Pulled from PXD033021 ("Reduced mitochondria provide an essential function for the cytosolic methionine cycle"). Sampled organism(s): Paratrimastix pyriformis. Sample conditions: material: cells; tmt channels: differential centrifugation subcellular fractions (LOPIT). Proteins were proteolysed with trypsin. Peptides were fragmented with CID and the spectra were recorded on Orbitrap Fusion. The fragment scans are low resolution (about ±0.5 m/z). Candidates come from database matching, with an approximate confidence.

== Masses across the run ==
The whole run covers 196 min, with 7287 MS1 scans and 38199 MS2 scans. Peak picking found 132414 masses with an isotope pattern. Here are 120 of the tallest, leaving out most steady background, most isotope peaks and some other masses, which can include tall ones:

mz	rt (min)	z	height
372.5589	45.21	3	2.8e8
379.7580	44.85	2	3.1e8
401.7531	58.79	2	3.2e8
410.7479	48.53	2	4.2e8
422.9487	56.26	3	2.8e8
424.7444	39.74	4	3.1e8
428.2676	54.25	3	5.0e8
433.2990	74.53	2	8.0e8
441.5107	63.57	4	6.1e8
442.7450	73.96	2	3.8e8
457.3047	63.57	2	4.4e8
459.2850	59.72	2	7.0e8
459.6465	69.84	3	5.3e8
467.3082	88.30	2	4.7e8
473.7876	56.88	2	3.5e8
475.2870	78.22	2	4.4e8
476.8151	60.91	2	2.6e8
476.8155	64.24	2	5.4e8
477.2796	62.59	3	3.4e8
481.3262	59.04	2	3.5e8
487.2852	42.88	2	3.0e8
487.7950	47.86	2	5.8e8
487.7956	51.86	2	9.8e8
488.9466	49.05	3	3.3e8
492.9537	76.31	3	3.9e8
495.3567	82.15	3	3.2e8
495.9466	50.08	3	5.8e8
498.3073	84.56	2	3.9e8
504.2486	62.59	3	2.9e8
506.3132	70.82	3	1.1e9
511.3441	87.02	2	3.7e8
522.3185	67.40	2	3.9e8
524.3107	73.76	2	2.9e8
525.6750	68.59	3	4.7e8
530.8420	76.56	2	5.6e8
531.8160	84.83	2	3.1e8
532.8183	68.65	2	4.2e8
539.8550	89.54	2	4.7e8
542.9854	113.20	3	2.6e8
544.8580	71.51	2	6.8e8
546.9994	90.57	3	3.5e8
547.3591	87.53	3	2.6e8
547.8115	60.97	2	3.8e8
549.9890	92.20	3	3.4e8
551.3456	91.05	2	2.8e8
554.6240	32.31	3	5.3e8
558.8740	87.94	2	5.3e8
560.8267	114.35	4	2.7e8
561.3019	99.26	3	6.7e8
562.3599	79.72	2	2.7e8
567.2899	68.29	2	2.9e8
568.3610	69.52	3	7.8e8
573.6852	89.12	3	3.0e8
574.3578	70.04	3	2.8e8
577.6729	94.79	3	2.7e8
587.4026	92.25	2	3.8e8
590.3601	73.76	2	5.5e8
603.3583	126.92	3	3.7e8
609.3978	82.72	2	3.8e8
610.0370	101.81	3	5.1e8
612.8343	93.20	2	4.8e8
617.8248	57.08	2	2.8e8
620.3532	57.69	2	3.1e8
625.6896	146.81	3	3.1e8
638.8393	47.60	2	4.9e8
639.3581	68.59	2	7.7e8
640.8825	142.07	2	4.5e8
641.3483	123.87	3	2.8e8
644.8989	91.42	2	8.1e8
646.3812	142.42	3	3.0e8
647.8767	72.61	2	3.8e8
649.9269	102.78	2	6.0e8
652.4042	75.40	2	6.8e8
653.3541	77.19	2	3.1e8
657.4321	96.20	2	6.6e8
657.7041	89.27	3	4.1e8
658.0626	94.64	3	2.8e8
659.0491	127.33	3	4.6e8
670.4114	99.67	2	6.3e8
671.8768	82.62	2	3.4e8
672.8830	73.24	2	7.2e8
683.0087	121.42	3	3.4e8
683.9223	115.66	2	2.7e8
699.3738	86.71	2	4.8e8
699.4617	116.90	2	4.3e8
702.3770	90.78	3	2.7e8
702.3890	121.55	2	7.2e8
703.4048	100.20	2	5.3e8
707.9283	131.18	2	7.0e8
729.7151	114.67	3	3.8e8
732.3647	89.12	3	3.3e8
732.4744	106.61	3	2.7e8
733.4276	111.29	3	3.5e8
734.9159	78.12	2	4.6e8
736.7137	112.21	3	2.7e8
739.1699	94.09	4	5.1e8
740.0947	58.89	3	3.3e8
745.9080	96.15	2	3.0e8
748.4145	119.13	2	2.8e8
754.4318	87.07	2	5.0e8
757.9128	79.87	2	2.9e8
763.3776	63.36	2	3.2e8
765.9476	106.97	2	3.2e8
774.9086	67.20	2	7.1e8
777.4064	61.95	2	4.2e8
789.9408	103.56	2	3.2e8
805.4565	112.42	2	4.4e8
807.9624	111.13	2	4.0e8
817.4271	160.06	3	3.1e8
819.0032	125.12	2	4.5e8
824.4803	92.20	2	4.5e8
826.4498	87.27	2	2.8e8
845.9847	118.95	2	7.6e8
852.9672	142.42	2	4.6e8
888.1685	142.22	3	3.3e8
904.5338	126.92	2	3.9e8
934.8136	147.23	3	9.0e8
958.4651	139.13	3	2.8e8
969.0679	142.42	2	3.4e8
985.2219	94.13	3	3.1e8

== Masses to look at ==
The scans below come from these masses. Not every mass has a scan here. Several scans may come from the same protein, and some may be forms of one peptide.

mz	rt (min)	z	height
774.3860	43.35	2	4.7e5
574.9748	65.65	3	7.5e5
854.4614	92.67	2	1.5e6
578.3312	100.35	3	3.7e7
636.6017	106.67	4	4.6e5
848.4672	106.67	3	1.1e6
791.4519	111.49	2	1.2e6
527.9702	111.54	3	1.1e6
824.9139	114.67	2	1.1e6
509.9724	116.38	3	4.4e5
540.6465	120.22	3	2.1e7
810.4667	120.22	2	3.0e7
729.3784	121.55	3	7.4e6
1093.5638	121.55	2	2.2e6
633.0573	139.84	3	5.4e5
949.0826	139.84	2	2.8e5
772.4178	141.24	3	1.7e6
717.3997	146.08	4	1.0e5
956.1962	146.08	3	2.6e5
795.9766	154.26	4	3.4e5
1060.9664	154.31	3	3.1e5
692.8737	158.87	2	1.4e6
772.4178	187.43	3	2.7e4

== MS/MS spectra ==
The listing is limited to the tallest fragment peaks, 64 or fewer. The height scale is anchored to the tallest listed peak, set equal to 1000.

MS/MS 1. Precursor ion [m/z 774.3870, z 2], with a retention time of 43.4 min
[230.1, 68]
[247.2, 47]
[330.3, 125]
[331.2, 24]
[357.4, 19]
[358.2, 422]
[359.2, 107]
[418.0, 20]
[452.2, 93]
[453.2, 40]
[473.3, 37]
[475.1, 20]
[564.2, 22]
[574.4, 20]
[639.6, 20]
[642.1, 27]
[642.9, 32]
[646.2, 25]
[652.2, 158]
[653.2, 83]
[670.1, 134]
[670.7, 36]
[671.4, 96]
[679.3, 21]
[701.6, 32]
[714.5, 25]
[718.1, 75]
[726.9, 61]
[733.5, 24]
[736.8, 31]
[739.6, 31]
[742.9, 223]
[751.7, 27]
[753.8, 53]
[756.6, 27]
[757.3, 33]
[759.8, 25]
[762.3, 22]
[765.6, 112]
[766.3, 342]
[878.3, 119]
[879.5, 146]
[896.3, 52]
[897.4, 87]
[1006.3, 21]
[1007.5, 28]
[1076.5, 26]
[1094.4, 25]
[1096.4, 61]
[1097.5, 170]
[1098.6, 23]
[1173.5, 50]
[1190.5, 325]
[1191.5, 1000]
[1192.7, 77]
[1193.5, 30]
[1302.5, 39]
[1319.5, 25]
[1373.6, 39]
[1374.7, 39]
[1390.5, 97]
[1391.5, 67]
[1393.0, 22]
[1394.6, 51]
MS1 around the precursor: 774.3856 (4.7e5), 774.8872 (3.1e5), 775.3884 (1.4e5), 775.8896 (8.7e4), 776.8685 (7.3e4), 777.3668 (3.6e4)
Possible identities:
  [TMT6plex]-QPSQPEAEYNR (confidence 0.99)
Assigned peaks:
* 330.3 = a1
* 358.2 = b1
* 359.2 = b1 iso1
* 452.2 = y3
* 564.2 = y4-NH3
* 652.2 = y5 or b4-H2O
* 670.1 = b4
* 765.6 = precursor-H2O(2+)
* 766.3 = precursor-NH3(2+)
* 878.3 = y7
* 879.5 = b6-NH3
* 896.3 = b6
* 1006.3 = y8
* 1076.5 = y9-NH3
* 1096.4 = b8
* 1173.5 = y10-NH3
* 1190.5 = y10
* 1373.6 = b10
* 1374.7 = b10 iso1

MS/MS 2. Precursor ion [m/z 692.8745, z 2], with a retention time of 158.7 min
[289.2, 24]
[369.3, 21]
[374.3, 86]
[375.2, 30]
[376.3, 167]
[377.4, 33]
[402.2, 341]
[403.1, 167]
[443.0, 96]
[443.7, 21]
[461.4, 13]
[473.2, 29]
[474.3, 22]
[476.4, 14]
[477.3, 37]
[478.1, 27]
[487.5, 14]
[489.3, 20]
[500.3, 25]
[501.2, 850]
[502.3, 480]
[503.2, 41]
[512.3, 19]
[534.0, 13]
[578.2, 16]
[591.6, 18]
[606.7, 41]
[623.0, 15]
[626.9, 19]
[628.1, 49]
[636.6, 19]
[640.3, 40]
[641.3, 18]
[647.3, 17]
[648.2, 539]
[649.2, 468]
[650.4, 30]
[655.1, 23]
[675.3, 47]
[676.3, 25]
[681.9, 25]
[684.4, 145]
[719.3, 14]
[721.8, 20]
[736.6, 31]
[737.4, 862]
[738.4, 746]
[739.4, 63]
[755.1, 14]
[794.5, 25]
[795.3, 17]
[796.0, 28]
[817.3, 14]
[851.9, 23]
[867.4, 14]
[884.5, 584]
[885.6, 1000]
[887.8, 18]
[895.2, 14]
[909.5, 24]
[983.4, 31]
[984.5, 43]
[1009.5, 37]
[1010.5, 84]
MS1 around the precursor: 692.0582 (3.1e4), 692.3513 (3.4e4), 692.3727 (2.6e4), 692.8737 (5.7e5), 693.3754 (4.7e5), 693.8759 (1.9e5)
Possible identities:
  [Acetyl]-MDLVFPYTK[TMT6plex] (confidence 0.99)
Assigned peaks:
* 289.2 = b2
* 369.3 = y4(2+)
* 374.3 = a3
* 376.3 = y1
* 377.4 = y1 iso1
* 402.2 = b3
* 443.0 = y5(2+)
* 473.2 = a4
* 477.3 = y2
* 501.2 = b4
* 640.3 = y3
* 641.3 = y3 iso1
* 648.2 = b5
* 737.4 = y4
* 884.5 = y5
* 1009.5 = b8

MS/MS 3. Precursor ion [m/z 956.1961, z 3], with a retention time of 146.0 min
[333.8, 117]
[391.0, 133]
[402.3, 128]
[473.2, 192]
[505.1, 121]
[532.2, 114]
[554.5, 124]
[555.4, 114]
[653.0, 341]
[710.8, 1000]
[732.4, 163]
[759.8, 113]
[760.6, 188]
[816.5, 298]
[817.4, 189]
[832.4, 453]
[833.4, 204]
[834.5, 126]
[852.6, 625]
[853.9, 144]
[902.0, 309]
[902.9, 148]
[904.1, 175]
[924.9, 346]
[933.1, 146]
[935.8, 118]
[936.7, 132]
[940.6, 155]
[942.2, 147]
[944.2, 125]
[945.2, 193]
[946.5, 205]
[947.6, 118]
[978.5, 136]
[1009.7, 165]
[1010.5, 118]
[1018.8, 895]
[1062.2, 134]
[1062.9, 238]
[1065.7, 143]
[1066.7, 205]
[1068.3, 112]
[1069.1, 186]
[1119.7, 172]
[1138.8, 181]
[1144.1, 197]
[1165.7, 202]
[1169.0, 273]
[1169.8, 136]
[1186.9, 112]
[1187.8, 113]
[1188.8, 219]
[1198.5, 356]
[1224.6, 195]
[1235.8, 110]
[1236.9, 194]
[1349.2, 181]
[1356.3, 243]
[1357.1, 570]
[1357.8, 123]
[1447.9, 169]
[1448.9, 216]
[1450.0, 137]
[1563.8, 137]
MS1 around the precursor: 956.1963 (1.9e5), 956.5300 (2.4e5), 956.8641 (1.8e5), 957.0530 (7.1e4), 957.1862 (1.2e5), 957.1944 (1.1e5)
Possible identities:
  [TMT6plex]-ATAPFDK[TMT6plex]DDVLAVSFVTAASNLR (confidence 0.99)
Assigned peaks:
* 402.3 = y3 or b2
* 473.2 = b3
* 653.0 = b8(2+)
* 710.8 = b9(2+)
* 732.4 = y7
* 816.5 = b11(2+)
* 832.4 = b6
* 833.4 = b6 iso1
* 902.0 = b13(2+)
* 945.2 = b14(2+)
* 978.5 = y9
* 1018.8 = b15(2+)
* 1065.7 = y10
* 1068.3 = b16(2+)
* 1235.8 = y12
* 1447.9 = y14

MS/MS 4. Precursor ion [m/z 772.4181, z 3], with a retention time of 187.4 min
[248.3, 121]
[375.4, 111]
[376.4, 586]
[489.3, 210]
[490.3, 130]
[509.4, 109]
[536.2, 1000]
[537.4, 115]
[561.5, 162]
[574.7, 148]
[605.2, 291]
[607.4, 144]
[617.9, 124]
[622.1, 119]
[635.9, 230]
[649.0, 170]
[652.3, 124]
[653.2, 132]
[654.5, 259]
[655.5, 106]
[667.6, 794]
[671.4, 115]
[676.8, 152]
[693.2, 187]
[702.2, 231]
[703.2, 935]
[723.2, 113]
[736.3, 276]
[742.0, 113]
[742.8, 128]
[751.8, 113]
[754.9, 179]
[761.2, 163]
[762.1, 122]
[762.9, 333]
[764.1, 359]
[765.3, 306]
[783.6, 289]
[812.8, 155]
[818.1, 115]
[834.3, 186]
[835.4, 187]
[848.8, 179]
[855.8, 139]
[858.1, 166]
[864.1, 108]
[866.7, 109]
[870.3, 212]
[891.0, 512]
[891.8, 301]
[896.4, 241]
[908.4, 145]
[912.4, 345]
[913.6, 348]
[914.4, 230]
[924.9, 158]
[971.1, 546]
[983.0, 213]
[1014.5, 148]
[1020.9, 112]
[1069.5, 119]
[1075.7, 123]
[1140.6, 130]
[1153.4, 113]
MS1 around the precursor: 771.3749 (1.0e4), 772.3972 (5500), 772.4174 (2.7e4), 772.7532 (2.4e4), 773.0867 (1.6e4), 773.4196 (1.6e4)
Possible identities:
  [TMT6plex]-VLLVESNYDAAFDLC[Carbamidomethyl]K[TMT6plex] (confidence 0.99)
Assigned peaks:
* 376.4 = y1
* 536.2 = y2
* 574.7 = b8(2+)
* 654.5 = b4
* 655.5 = b4 iso1
* 667.6 = b10(2+)
* 703.2 = b11(2+)
* 764.1 = y4
* 783.6 = b5
* 834.3 = b13(2+)

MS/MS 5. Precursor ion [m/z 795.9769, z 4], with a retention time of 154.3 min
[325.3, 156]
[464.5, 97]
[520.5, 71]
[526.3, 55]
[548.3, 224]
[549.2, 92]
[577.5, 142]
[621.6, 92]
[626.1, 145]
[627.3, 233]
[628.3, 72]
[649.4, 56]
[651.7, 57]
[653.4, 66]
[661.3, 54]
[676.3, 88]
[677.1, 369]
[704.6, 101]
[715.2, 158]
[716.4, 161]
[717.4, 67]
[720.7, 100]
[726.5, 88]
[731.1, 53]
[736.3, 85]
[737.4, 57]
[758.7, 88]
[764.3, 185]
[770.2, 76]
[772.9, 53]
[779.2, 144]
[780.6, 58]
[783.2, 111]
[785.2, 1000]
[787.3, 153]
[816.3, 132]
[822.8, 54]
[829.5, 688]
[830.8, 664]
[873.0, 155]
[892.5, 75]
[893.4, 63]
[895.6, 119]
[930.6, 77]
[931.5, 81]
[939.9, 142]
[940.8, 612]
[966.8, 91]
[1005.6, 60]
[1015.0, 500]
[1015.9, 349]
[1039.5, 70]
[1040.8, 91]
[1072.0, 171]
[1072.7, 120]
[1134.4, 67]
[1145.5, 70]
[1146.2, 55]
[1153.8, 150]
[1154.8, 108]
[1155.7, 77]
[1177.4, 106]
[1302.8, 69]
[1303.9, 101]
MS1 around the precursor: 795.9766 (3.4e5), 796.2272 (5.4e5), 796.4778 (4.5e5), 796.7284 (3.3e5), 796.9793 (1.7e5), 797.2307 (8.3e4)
Possible identities:
  [TMT6plex]-YLPLLPINPAAEK[TMT6plex]PSLLVGSTPLYR (confidence 0.99)
Assigned peaks:
* 325.3 = y5(2+)
* 548.3 = y4
* 549.2 = y4 iso1
* 577.5 = b8(2+)
* 626.1 = b9(2+)
* 649.4 = y5
* 651.7 = y12(2+)
* 677.1 = y17(3+)
* 716.4 = b4
* 717.4 = b4 iso1
* 736.3 = y6
* 785.2 = y20(3+)
* 829.5 = b5
* 892.5 = y8
* 930.6 = y15(2+)
* 939.9 = b13(2+)
* 1005.6 = y9
* 1015.0 = y17(2+)
* 1039.5 = b7
* 1072.0 = y18(2+)
* 1145.5 = b17(2+)
* 1153.8 = b8
* 1154.8 = b8 iso1
* 1302.8 = y12
* 1303.9 = b10-H2O

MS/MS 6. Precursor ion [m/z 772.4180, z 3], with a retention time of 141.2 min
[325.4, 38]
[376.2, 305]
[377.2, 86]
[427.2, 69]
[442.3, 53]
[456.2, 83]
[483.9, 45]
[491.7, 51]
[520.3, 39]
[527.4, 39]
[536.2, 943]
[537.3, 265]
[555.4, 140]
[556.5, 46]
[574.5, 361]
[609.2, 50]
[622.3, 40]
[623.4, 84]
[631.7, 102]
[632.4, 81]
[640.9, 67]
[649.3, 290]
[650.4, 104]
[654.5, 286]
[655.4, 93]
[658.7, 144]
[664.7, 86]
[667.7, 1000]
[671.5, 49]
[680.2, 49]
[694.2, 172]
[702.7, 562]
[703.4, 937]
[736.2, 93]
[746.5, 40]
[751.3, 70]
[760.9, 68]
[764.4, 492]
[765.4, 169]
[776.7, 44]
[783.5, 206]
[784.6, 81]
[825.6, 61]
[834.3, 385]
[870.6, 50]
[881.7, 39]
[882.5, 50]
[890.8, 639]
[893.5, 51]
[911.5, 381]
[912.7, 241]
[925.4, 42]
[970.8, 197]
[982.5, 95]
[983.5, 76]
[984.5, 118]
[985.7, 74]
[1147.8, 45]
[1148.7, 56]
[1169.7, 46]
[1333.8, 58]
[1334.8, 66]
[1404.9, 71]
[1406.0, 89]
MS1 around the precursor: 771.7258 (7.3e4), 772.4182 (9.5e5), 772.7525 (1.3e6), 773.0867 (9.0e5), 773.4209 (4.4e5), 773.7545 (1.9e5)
Same precursor as scan 4, but 46 min earlier. Recurring here: that scan's b4, b5, b8(2+), b10(2+), b13(2+), y1, y2 and y4.
Possible identities:
  [TMT6plex]-VLLVESNYDAAFDLC[Carbamidomethyl]K[TMT6plex] (confidence 0.99)
Assigned peaks:
* 325.4 = y3(2+)
* 376.2 = y1
* 377.2 = y1 iso1
* 442.3 = b2
* 456.2 = y5(2+)
* 491.7 = y6(2+)
* 536.2 = y2
* 555.4 = b3
* 556.5 = b3 iso1
* 574.5 = b8(2+)
* 631.7 = b9(2+)
* 649.3 = y3
* 650.4 = y3 iso1
* 654.5 = b4
* 655.4 = b4 iso1
* 667.7 = b10(2+)
* 702.7 = b11(2+)
* 764.4 = y4
* 765.4 = y4 iso1
* 783.5 = b5
* 784.6 = b5 iso1
* 834.3 = b13(2+)
* 870.6 = b6
* 890.8 = b14(2+)
* 893.5 = y5-H2O
* 911.5 = y5
* 912.7 = y5 iso1
* 970.8 = b15(2+)
* 982.5 = y6
* 983.5 = y6 iso1
* 984.5 = b7
* 985.7 = b7 iso1
* 1147.8 = b8
* 1333.8 = b10
* 1404.9 = b11

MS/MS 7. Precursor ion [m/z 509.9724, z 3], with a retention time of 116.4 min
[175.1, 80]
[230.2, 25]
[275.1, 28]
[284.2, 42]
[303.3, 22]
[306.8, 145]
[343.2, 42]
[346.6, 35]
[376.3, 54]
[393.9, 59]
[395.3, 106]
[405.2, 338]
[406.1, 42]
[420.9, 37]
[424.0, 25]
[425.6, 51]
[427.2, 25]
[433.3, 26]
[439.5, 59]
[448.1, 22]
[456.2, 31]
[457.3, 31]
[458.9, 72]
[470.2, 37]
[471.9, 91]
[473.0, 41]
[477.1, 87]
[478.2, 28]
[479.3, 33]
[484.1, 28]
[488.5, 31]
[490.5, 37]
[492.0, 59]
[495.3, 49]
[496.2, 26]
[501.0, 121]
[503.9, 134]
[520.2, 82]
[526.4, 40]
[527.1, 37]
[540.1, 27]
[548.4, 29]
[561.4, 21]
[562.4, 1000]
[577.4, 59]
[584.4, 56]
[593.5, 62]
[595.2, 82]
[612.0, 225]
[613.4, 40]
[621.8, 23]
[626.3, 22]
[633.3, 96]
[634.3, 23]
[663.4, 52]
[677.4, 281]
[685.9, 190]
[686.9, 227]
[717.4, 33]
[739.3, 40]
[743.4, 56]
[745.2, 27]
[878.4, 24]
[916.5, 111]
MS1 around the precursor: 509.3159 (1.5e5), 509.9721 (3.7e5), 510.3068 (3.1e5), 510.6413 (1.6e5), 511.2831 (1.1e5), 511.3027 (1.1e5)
Possible identities:
  [TMT6plex]-LLRPWIDVMR (confidence 0.99)
Assigned peaks:
* 175.1 = y1
* 306.8 = b3(2+)
* 343.2 = b1
* 405.2 = y3
* 406.1 = y3 iso1
* 458.9 = y7(2+)
* 503.9 = precursor-H2O(3+)
* 520.2 = y4
* 562.4 = b7(2+)
* 593.5 = y9(2+)
* 612.0 = b8(2+)
* 633.3 = y5
* 634.3 = y5 iso1
* 677.4 = b9(2+)
* 916.5 = y7

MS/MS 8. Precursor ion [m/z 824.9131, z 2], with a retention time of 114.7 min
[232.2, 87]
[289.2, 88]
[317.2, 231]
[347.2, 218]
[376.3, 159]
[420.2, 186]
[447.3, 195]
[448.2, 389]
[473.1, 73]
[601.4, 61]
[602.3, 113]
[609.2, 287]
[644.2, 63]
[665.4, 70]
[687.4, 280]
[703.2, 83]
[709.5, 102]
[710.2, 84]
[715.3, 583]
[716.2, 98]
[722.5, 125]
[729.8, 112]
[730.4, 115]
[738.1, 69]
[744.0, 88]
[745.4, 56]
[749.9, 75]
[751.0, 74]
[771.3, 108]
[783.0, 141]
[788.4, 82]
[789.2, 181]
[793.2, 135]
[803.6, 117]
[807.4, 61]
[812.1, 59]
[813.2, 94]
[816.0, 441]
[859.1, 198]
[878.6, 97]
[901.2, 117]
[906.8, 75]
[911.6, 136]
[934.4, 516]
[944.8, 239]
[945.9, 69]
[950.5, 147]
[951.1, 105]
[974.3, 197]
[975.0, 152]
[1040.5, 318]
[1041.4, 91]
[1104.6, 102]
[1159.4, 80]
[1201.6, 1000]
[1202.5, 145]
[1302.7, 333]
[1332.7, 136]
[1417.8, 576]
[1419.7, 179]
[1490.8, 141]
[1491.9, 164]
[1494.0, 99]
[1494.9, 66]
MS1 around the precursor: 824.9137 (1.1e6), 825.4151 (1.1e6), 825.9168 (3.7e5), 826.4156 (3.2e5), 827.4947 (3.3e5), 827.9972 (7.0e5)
Possible identities:
  [TMT6plex]-SMPGLPVEFDDGR (confidence 0.99)
Assigned peaks:
* 232.2 = y2
* 289.2 = a1
* 317.2 = b1
* 347.2 = y3
* 420.2 = a2
* 448.2 = b2
* 601.4 = y11(2+)
* 602.3 = b4
* 609.2 = y5
* 687.4 = a5
* 715.3 = b5
* 716.2 = b5 iso1
* 816.0 = precursor-H2O(2+)
* 911.6 = b7
* 934.4 = y8
* 1040.5 = b8
* 1041.4 = b8 iso1
* 1104.6 = y10
* 1201.6 = y11
* 1202.5 = y11 iso1
* 1302.7 = b10
* 1332.7 = y12
* 1417.8 = b11

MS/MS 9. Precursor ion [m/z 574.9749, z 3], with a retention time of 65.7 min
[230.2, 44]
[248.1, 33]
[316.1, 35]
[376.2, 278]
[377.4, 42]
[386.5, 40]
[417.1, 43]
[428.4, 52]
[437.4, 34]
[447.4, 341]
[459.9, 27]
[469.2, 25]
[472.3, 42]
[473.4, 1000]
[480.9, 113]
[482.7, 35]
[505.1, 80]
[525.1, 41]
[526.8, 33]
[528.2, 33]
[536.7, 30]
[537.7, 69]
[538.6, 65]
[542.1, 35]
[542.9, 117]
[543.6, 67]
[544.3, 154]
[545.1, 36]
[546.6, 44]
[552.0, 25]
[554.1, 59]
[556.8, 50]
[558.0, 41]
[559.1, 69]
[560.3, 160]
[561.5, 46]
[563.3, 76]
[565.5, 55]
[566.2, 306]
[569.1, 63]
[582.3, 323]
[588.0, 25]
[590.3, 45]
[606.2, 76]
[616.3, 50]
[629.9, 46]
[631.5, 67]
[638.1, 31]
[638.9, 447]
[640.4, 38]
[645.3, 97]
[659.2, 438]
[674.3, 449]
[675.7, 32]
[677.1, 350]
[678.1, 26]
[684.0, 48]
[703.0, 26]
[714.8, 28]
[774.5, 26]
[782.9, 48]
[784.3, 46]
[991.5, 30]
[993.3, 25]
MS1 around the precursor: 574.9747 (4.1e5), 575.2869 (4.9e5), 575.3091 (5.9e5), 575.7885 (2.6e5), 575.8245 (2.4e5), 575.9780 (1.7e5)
Possible identities:
  [TMT6plex]-DAEASC[Carbamidomethyl]TQALAK[TMT6plex] (confidence 0.95)
Assigned peaks:
* 376.2 = y1
* 377.4 = y1 iso1
* 447.4 = y2
* 560.3 = y3
* 561.5 = y3 iso1
* 582.3 = b9(2+)
* 616.3 = b4
* 631.5 = y4
* 638.9 = b10(2+)
* 645.3 = y10-H2O(2+)
* 674.3 = b11(2+)

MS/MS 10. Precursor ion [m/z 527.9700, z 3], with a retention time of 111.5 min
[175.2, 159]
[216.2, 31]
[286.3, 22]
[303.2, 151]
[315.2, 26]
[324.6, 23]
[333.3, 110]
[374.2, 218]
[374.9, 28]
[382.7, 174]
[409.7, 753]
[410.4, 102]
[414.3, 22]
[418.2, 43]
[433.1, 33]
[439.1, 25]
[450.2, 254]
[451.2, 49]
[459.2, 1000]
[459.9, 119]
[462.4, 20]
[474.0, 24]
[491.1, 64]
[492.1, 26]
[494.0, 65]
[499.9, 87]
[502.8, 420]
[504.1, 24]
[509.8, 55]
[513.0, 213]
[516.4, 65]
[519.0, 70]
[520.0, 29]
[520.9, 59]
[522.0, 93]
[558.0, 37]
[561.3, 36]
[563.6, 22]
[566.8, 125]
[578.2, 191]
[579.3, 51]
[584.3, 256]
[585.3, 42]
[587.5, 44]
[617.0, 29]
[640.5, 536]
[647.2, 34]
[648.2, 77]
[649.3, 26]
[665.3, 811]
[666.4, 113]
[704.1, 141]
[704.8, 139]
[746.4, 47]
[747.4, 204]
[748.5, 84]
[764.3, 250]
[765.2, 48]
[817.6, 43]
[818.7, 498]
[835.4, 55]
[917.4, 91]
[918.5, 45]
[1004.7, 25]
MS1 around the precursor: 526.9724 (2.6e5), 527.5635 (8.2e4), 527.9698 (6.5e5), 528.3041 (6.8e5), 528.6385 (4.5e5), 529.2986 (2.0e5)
Possible identities:
  [TMT6plex]-IAVAYAVSQFQR (confidence 0.99)
Assigned peaks:
* 175.2 = y1
* 303.2 = y2
* 315.2 = a1
* 333.3 = y5(2+)
* 382.7 = y6(2+)
* 409.7 = b6(2+)
* 414.3 = b2
* 418.2 = y7(2+)
* 433.1 = y3-NH3
* 450.2 = y3
* 451.2 = y3 iso1
* 459.2 = b7(2+)
* 499.9 = y8(2+)
* 502.8 = b8(2+)
* 522.0 = precursor-H2O(3+)
* 561.3 = y4-NH3
* 566.8 = b9(2+)
* 578.2 = y4
* 579.3 = y4 iso1
* 584.3 = b4
* 585.3 = b4 iso1
* 640.5 = b10(2+)
* 647.2 = y5-H2O
* 648.2 = y5-NH3
* 649.3 = y5-NH3 iso1
* 665.3 = y5
* 666.4 = y5 iso1
* 704.8 = b11(2+)
* 747.4 = b5
* 748.5 = b5 iso1
* 764.3 = y6
* 765.2 = y6 iso1
* 818.7 = b6
* 835.4 = y7
* 917.4 = b7
* 918.5 = b7 iso1
* 1004.7 = b8

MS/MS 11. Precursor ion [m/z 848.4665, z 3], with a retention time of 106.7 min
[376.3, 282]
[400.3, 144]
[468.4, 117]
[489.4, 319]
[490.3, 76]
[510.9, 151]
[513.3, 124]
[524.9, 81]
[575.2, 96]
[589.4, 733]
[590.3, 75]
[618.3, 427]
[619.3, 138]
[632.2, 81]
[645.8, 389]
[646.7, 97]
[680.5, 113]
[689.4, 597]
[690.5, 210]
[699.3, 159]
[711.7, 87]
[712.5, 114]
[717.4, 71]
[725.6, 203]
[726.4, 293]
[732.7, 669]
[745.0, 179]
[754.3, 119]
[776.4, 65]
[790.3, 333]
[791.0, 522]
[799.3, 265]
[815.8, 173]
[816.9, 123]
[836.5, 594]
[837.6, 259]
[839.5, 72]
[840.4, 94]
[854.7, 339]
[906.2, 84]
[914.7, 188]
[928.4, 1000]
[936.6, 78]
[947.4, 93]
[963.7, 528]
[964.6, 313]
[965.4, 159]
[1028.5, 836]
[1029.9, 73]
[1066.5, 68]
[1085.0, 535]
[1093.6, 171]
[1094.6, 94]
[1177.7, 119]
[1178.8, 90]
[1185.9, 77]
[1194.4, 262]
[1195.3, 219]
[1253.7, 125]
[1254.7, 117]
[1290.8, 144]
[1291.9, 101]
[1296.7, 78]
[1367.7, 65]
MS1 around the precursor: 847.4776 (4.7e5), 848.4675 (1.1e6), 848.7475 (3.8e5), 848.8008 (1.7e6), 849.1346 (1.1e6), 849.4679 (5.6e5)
Possible identities:
  [TMT6plex]-K[TMT6plex]TC[Carbamidomethyl]SLELC[Carbamidomethyl]EQFAELK[TMT6plex] (confidence 0.99)
Assigned peaks:
* 376.3 = y1
* 468.4 = b4(2+)
* 489.4 = y2
* 490.3 = y2 iso1
* 524.9 = b5(2+)
* 589.4 = b6(2+)
* 618.3 = y3
* 619.3 = y3 iso1
* 645.8 = b7(2+)
* 689.4 = y4
* 690.5 = y4 iso1
* 726.4 = b8(2+)
* 790.3 = b9(2+)
* 836.5 = y5
* 837.6 = y5 iso1
* 839.5 = y12-H2O(2+)
* 854.7 = b10(2+)
* 928.4 = y13(2+) or b11(2+)
* 963.7 = b12(2+)
* 964.6 = y6
* 965.4 = y6 iso1
* 1028.5 = b13(2+)
* 1085.0 = b14(2+)
* 1093.6 = y7
* 1094.6 = y7 iso1
* 1177.7 = b6
* 1178.8 = b6 iso1
* 1253.7 = y8
* 1254.7 = y8 iso1
* 1290.8 = b7
* 1291.9 = b7 iso1

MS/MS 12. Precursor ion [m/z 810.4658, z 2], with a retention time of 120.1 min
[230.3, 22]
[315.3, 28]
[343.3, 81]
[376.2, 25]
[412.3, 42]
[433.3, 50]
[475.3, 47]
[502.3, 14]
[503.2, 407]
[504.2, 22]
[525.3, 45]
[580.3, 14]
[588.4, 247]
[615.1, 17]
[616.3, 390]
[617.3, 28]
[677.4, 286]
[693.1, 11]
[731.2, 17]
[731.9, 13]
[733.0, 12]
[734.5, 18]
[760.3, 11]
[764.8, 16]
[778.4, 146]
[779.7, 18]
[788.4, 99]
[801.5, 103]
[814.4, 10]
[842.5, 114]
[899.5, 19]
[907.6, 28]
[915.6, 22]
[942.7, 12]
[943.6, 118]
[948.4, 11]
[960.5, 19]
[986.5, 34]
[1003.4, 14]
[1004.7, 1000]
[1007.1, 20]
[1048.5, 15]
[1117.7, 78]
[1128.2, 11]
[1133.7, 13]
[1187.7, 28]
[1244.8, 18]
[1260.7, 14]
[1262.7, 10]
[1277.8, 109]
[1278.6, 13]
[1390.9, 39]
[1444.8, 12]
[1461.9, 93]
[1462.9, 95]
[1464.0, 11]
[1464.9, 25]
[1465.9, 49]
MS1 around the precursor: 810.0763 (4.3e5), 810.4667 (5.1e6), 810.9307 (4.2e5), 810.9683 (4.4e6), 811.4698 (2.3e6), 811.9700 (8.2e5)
Possible identities:
  [TMT6plex]-LC[Carbamidomethyl]IPETPFGK[TMT6plex] (confidence 0.99)
Assigned peaks:
* 315.3 = a1
* 343.3 = b1
* 376.2 = y1
* 433.3 = y2
* 475.3 = a2
* 503.2 = b2
* 504.2 = b2 iso1
* 588.4 = a3
* 616.3 = b3
* 617.3 = b3 iso1
* 677.4 = y4
* 778.4 = y5
* 801.5 = precursor-H2O(2+)
* 842.5 = b5
* 907.6 = y6
* 915.6 = a6
* 943.6 = b6
* 986.5 = y7-H2O
* 1004.7 = y7
* 1117.7 = y8
* 1187.7 = b8
* 1277.8 = y9
* 1278.6 = y9 iso1

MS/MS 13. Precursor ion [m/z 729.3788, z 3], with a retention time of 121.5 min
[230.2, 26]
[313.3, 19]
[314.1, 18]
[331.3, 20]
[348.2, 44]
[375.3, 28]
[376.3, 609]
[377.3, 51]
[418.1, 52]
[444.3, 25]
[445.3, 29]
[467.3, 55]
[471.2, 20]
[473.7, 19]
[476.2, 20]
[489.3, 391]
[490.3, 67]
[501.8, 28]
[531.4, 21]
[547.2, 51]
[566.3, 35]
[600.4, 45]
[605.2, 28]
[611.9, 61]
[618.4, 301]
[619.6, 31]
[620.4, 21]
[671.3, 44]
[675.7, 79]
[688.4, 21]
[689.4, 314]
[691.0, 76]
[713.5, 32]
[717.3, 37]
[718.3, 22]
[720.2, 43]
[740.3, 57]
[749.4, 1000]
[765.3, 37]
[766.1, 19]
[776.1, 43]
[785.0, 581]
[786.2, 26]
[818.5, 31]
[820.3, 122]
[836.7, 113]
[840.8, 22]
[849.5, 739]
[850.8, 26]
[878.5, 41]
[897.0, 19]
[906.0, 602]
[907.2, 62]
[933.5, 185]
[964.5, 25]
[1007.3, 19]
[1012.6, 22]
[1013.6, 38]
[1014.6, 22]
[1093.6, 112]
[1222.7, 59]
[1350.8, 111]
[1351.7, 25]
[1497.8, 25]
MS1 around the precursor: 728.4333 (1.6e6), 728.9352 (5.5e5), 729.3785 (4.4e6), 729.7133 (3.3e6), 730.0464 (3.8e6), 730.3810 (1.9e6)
Against scan 11, the neutral mass is about 357.26 Da lighter. The peaks in common include scan 11's y1, y2, y3, y4, y5 and y6. Moved by the same mass, divided by the ion's charge: that scan's b6 to 820.3 (b5 here), b7 to 933.5 (b6 here), b9(2+) to 611.9 (b8(2+) here), b12(2+) to 785.0 (b11(2+) here), b13(2+) to 849.5 (b12(2+) here).
Possible identities:
  [TMT6plex]-TC[Carbamidomethyl]SLELC[Carbamidomethyl]EQFAELK[TMT6plex] (confidence 0.99)
Assigned peaks:
* 331.3 = b1
* 376.3 = y1
* 377.3 = y1 iso1
* 489.3 = y2
* 490.3 = y2 iso1
* 600.4 = y3-H2O
* 611.9 = b8(2+)
* 618.4 = y3
* 619.6 = y3 iso1
* 689.4 = y4
* 749.4 = b10(2+)
* 785.0 = b11(2+)
* 818.5 = y5-H2O
* 820.3 = b5
* 836.7 = y5
* 849.5 = b12(2+)
* 906.0 = b13(2+)
* 933.5 = b6
* 964.5 = y6
* 1093.6 = y7 or b7
* 1350.8 = b9
* 1351.7 = b9 iso1
* 1497.8 = b10

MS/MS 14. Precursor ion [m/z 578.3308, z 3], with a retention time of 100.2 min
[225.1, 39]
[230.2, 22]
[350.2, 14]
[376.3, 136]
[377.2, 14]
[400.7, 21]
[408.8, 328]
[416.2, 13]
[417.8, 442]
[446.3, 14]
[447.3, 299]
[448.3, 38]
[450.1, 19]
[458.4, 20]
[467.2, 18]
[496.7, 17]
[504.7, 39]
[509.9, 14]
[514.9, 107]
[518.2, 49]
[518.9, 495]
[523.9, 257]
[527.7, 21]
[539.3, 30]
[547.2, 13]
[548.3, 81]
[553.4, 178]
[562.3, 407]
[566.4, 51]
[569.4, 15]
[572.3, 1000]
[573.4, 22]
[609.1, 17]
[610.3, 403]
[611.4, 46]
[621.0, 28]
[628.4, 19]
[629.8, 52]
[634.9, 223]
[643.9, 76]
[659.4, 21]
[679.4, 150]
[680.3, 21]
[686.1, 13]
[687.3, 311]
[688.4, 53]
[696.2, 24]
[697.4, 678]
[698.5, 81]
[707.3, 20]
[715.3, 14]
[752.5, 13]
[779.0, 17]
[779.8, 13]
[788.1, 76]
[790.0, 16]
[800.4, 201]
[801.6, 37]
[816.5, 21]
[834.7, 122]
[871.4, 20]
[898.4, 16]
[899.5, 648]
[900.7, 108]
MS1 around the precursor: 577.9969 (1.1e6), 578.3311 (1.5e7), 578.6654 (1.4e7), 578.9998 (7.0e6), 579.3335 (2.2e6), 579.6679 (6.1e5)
Possible identities:
  [TMT6plex]-WGVDLVHSYAK[TMT6plex] (confidence 0.99)
Assigned peaks:
* 376.3 = y1
* 377.2 = y1 iso1
* 400.7 = b5(2+)
* 408.8 = y5-H2O(2+)
* 417.8 = y5(2+)
* 447.3 = y2
* 448.3 = y2 iso1
* 458.4 = y6-H2O(2+)
* 514.9 = y7-H2O(2+)
* 518.9 = b7(2+)
* 523.9 = y7(2+)
* 553.4 = b8-H2O(2+)
* 562.3 = b8(2+)
* 572.3 = b3
* 573.4 = b3 iso1
* 610.3 = y3
* 611.4 = y3 iso1
* 634.9 = b9-H2O(2+)
* 643.9 = b9(2+)
* 679.4 = b10(2+) or y4-H2O
* 687.3 = b4
* 688.4 = b4 iso1
* 697.4 = y4
* 698.5 = y4 iso1
* 800.4 = b5
* 801.6 = b5 iso1
* 899.5 = b6
* 900.7 = b6 iso1

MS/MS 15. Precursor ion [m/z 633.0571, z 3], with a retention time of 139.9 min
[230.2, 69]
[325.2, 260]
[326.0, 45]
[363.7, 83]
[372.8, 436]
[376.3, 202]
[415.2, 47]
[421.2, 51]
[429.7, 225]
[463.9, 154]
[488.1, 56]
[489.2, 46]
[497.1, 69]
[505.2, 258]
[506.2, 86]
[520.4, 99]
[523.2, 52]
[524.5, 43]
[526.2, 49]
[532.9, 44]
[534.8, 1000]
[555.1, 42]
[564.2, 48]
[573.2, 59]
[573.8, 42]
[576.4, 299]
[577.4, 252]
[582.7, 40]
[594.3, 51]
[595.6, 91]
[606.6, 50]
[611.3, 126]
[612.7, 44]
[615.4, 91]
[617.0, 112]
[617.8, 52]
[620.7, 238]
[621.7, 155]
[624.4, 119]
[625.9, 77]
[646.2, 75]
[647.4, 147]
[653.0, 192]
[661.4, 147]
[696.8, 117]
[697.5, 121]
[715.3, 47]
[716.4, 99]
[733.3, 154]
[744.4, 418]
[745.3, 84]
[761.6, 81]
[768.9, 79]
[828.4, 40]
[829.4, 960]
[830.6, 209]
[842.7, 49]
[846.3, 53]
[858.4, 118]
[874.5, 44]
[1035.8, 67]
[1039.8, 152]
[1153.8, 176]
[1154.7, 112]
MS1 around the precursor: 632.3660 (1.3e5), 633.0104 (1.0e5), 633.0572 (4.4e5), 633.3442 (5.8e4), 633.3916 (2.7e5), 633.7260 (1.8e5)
Relative to scan 5, the neutral mass is about 1283.73 Da lighter. Shared peaks include scan 5's b4, b5, b7, b8 and b9(2+). Moved by the same mass, divided by the ion's charge: that scan's y17(2+) to 372.8 (y5(2+) here), y18(2+) to 429.7 (y6(2+) here).
Possible identities:
  [TMT6plex]-YLPLLPINPAAEK[TMT6plex] (confidence 0.99)
Assigned peaks:
* 372.8 = y5(2+)
* 376.3 = y1
* 429.7 = y6(2+)
* 463.9 = b6(2+)
* 505.2 = y2
* 520.4 = b7(2+)
* 534.8 = y8(2+)
* 576.4 = y3
* 617.0 = b9-H2O(2+)
* 625.9 = b9(2+)
* 647.4 = y4
* 661.4 = b10(2+)
* 696.8 = y11(2+) or b11(2+)
* 716.4 = b4
* 744.4 = y5
* 745.3 = y5 iso1
* 761.6 = b12(2+)
* 829.4 = b5
* 830.6 = b5 iso1
* 858.4 = y6
* 1039.8 = b7
* 1153.8 = b8
* 1154.7 = b8 iso1

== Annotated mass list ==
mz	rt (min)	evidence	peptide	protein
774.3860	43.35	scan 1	[TMT6plex]-QPSQPEAEYNR	Transmembrane 9 superfamily member (A0ABQ8ULA8)
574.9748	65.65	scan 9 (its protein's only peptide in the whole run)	[TMT6plex]-DAEASC[Carbamidomethyl]TQALAK[TMT6plex]	ENTH domain-containing protein (A0ABQ8UNU1) (rests on one peptide)
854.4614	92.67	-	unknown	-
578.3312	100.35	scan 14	[TMT6plex]-WGVDLVHSYAK[TMT6plex]	Integral membrane protein (A0ABQ8UC55)
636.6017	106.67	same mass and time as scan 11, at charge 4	[TMT6plex]-K[TMT6plex]TC[Carbamidomethyl]SLELC[Carbamidomethyl]EQFAELK[TMT6plex]	Threonine synthase (A0ABQ8UNS8)
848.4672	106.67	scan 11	[TMT6plex]-K[TMT6plex]TC[Carbamidomethyl]SLELC[Carbamidomethyl]EQFAELK[TMT6plex]	Threonine synthase (A0ABQ8UNS8)
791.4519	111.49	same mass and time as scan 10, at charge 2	[TMT6plex]-IAVAYAVSQFQR	Dynein intermediate chain 2 (A0ABQ8UHD0)
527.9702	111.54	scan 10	[TMT6plex]-IAVAYAVSQFQR	Dynein intermediate chain 2 (A0ABQ8UHD0)
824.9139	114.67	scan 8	[TMT6plex]-SMPGLPVEFDDGR	Transmembrane 9 superfamily member (A0ABQ8ULA8)
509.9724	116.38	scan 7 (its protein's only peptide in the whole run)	[TMT6plex]-LLRPWIDVMR	AmmeMemoRadiSam system radical SAM enzyme (A0ABQ8URA3) (rests on one peptide)
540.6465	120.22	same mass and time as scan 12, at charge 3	[TMT6plex]-LC[Carbamidomethyl]IPETPFGK[TMT6plex]	Integral membrane protein (A0ABQ8UC55)
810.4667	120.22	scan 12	[TMT6plex]-LC[Carbamidomethyl]IPETPFGK[TMT6plex]	Integral membrane protein (A0ABQ8UC55)
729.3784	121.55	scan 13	[TMT6plex]-TC[Carbamidomethyl]SLELC[Carbamidomethyl]EQFAELK[TMT6plex]	Threonine synthase (A0ABQ8UNS8)
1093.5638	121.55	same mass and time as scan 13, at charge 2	[TMT6plex]-TC[Carbamidomethyl]SLELC[Carbamidomethyl]EQFAELK[TMT6plex]	Threonine synthase (A0ABQ8UNS8)
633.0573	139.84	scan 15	[TMT6plex]-YLPLLPINPAAEK[TMT6plex]	Threonine synthase (A0ABQ8UNS8)
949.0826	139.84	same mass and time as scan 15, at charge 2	[TMT6plex]-YLPLLPINPAAEK[TMT6plex]	Threonine synthase (A0ABQ8UNS8)
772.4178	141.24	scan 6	[TMT6plex]-VLLVESNYDAAFDLC[Carbamidomethyl]K[TMT6plex]	Threonine synthase (A0ABQ8UNS8)
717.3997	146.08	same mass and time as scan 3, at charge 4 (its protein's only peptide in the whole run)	[TMT6plex]-ATAPFDK[TMT6plex]DDVLAVSFVTAASNLR	SUMO-activating enzyme subunit uba-2 (A0ABQ8UUE8) (rests on one peptide)
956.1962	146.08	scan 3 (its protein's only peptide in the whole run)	[TMT6plex]-ATAPFDK[TMT6plex]DDVLAVSFVTAASNLR	SUMO-activating enzyme subunit uba-2 (A0ABQ8UUE8) (rests on one peptide)
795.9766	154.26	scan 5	[TMT6plex]-YLPLLPINPAAEK[TMT6plex]PSLLVGSTPLYR	Threonine synthase (A0ABQ8UNS8)
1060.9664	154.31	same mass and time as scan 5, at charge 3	[TMT6plex]-YLPLLPINPAAEK[TMT6plex]PSLLVGSTPLYR	Threonine synthase (A0ABQ8UNS8)
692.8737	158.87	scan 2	[Acetyl]-MDLVFPYTK[TMT6plex]	Dynein intermediate chain 2 (A0ABQ8UHD0)
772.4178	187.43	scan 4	[TMT6plex]-VLLVESNYDAAFDLC[Carbamidomethyl]K[TMT6plex]	Threonine synthase (A0ABQ8UNS8)

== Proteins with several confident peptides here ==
- Scans 1 and 8: 2 peptides of Transmembrane 9 superfamily member (PAPYR_4064, A0ABQ8ULA8). These scans cover residues 188-198 and 478-490 of its 658 residues.
- Scans 2 and 10: 2 peptides of Dynein intermediate chain 2 (PAPYR_5578, A0ABQ8UHD0). These scans cover residues 1-9 and 177-188 of its 552 residues.
- Scans 4, 5, 6, 11, 13 and 15: 5 peptides of Threonine synthase (PAPYR_2661, A0ABQ8UNS8). These scans cover residues 59-83, 178-193 and 217-231 of its 444 residues.
- Scans 12 and 14: 2 peptides of Integral membrane protein (PAPYR_8912, A0ABQ8UC55). These scans cover residues 52-62 and 157-166 of its 175 residues.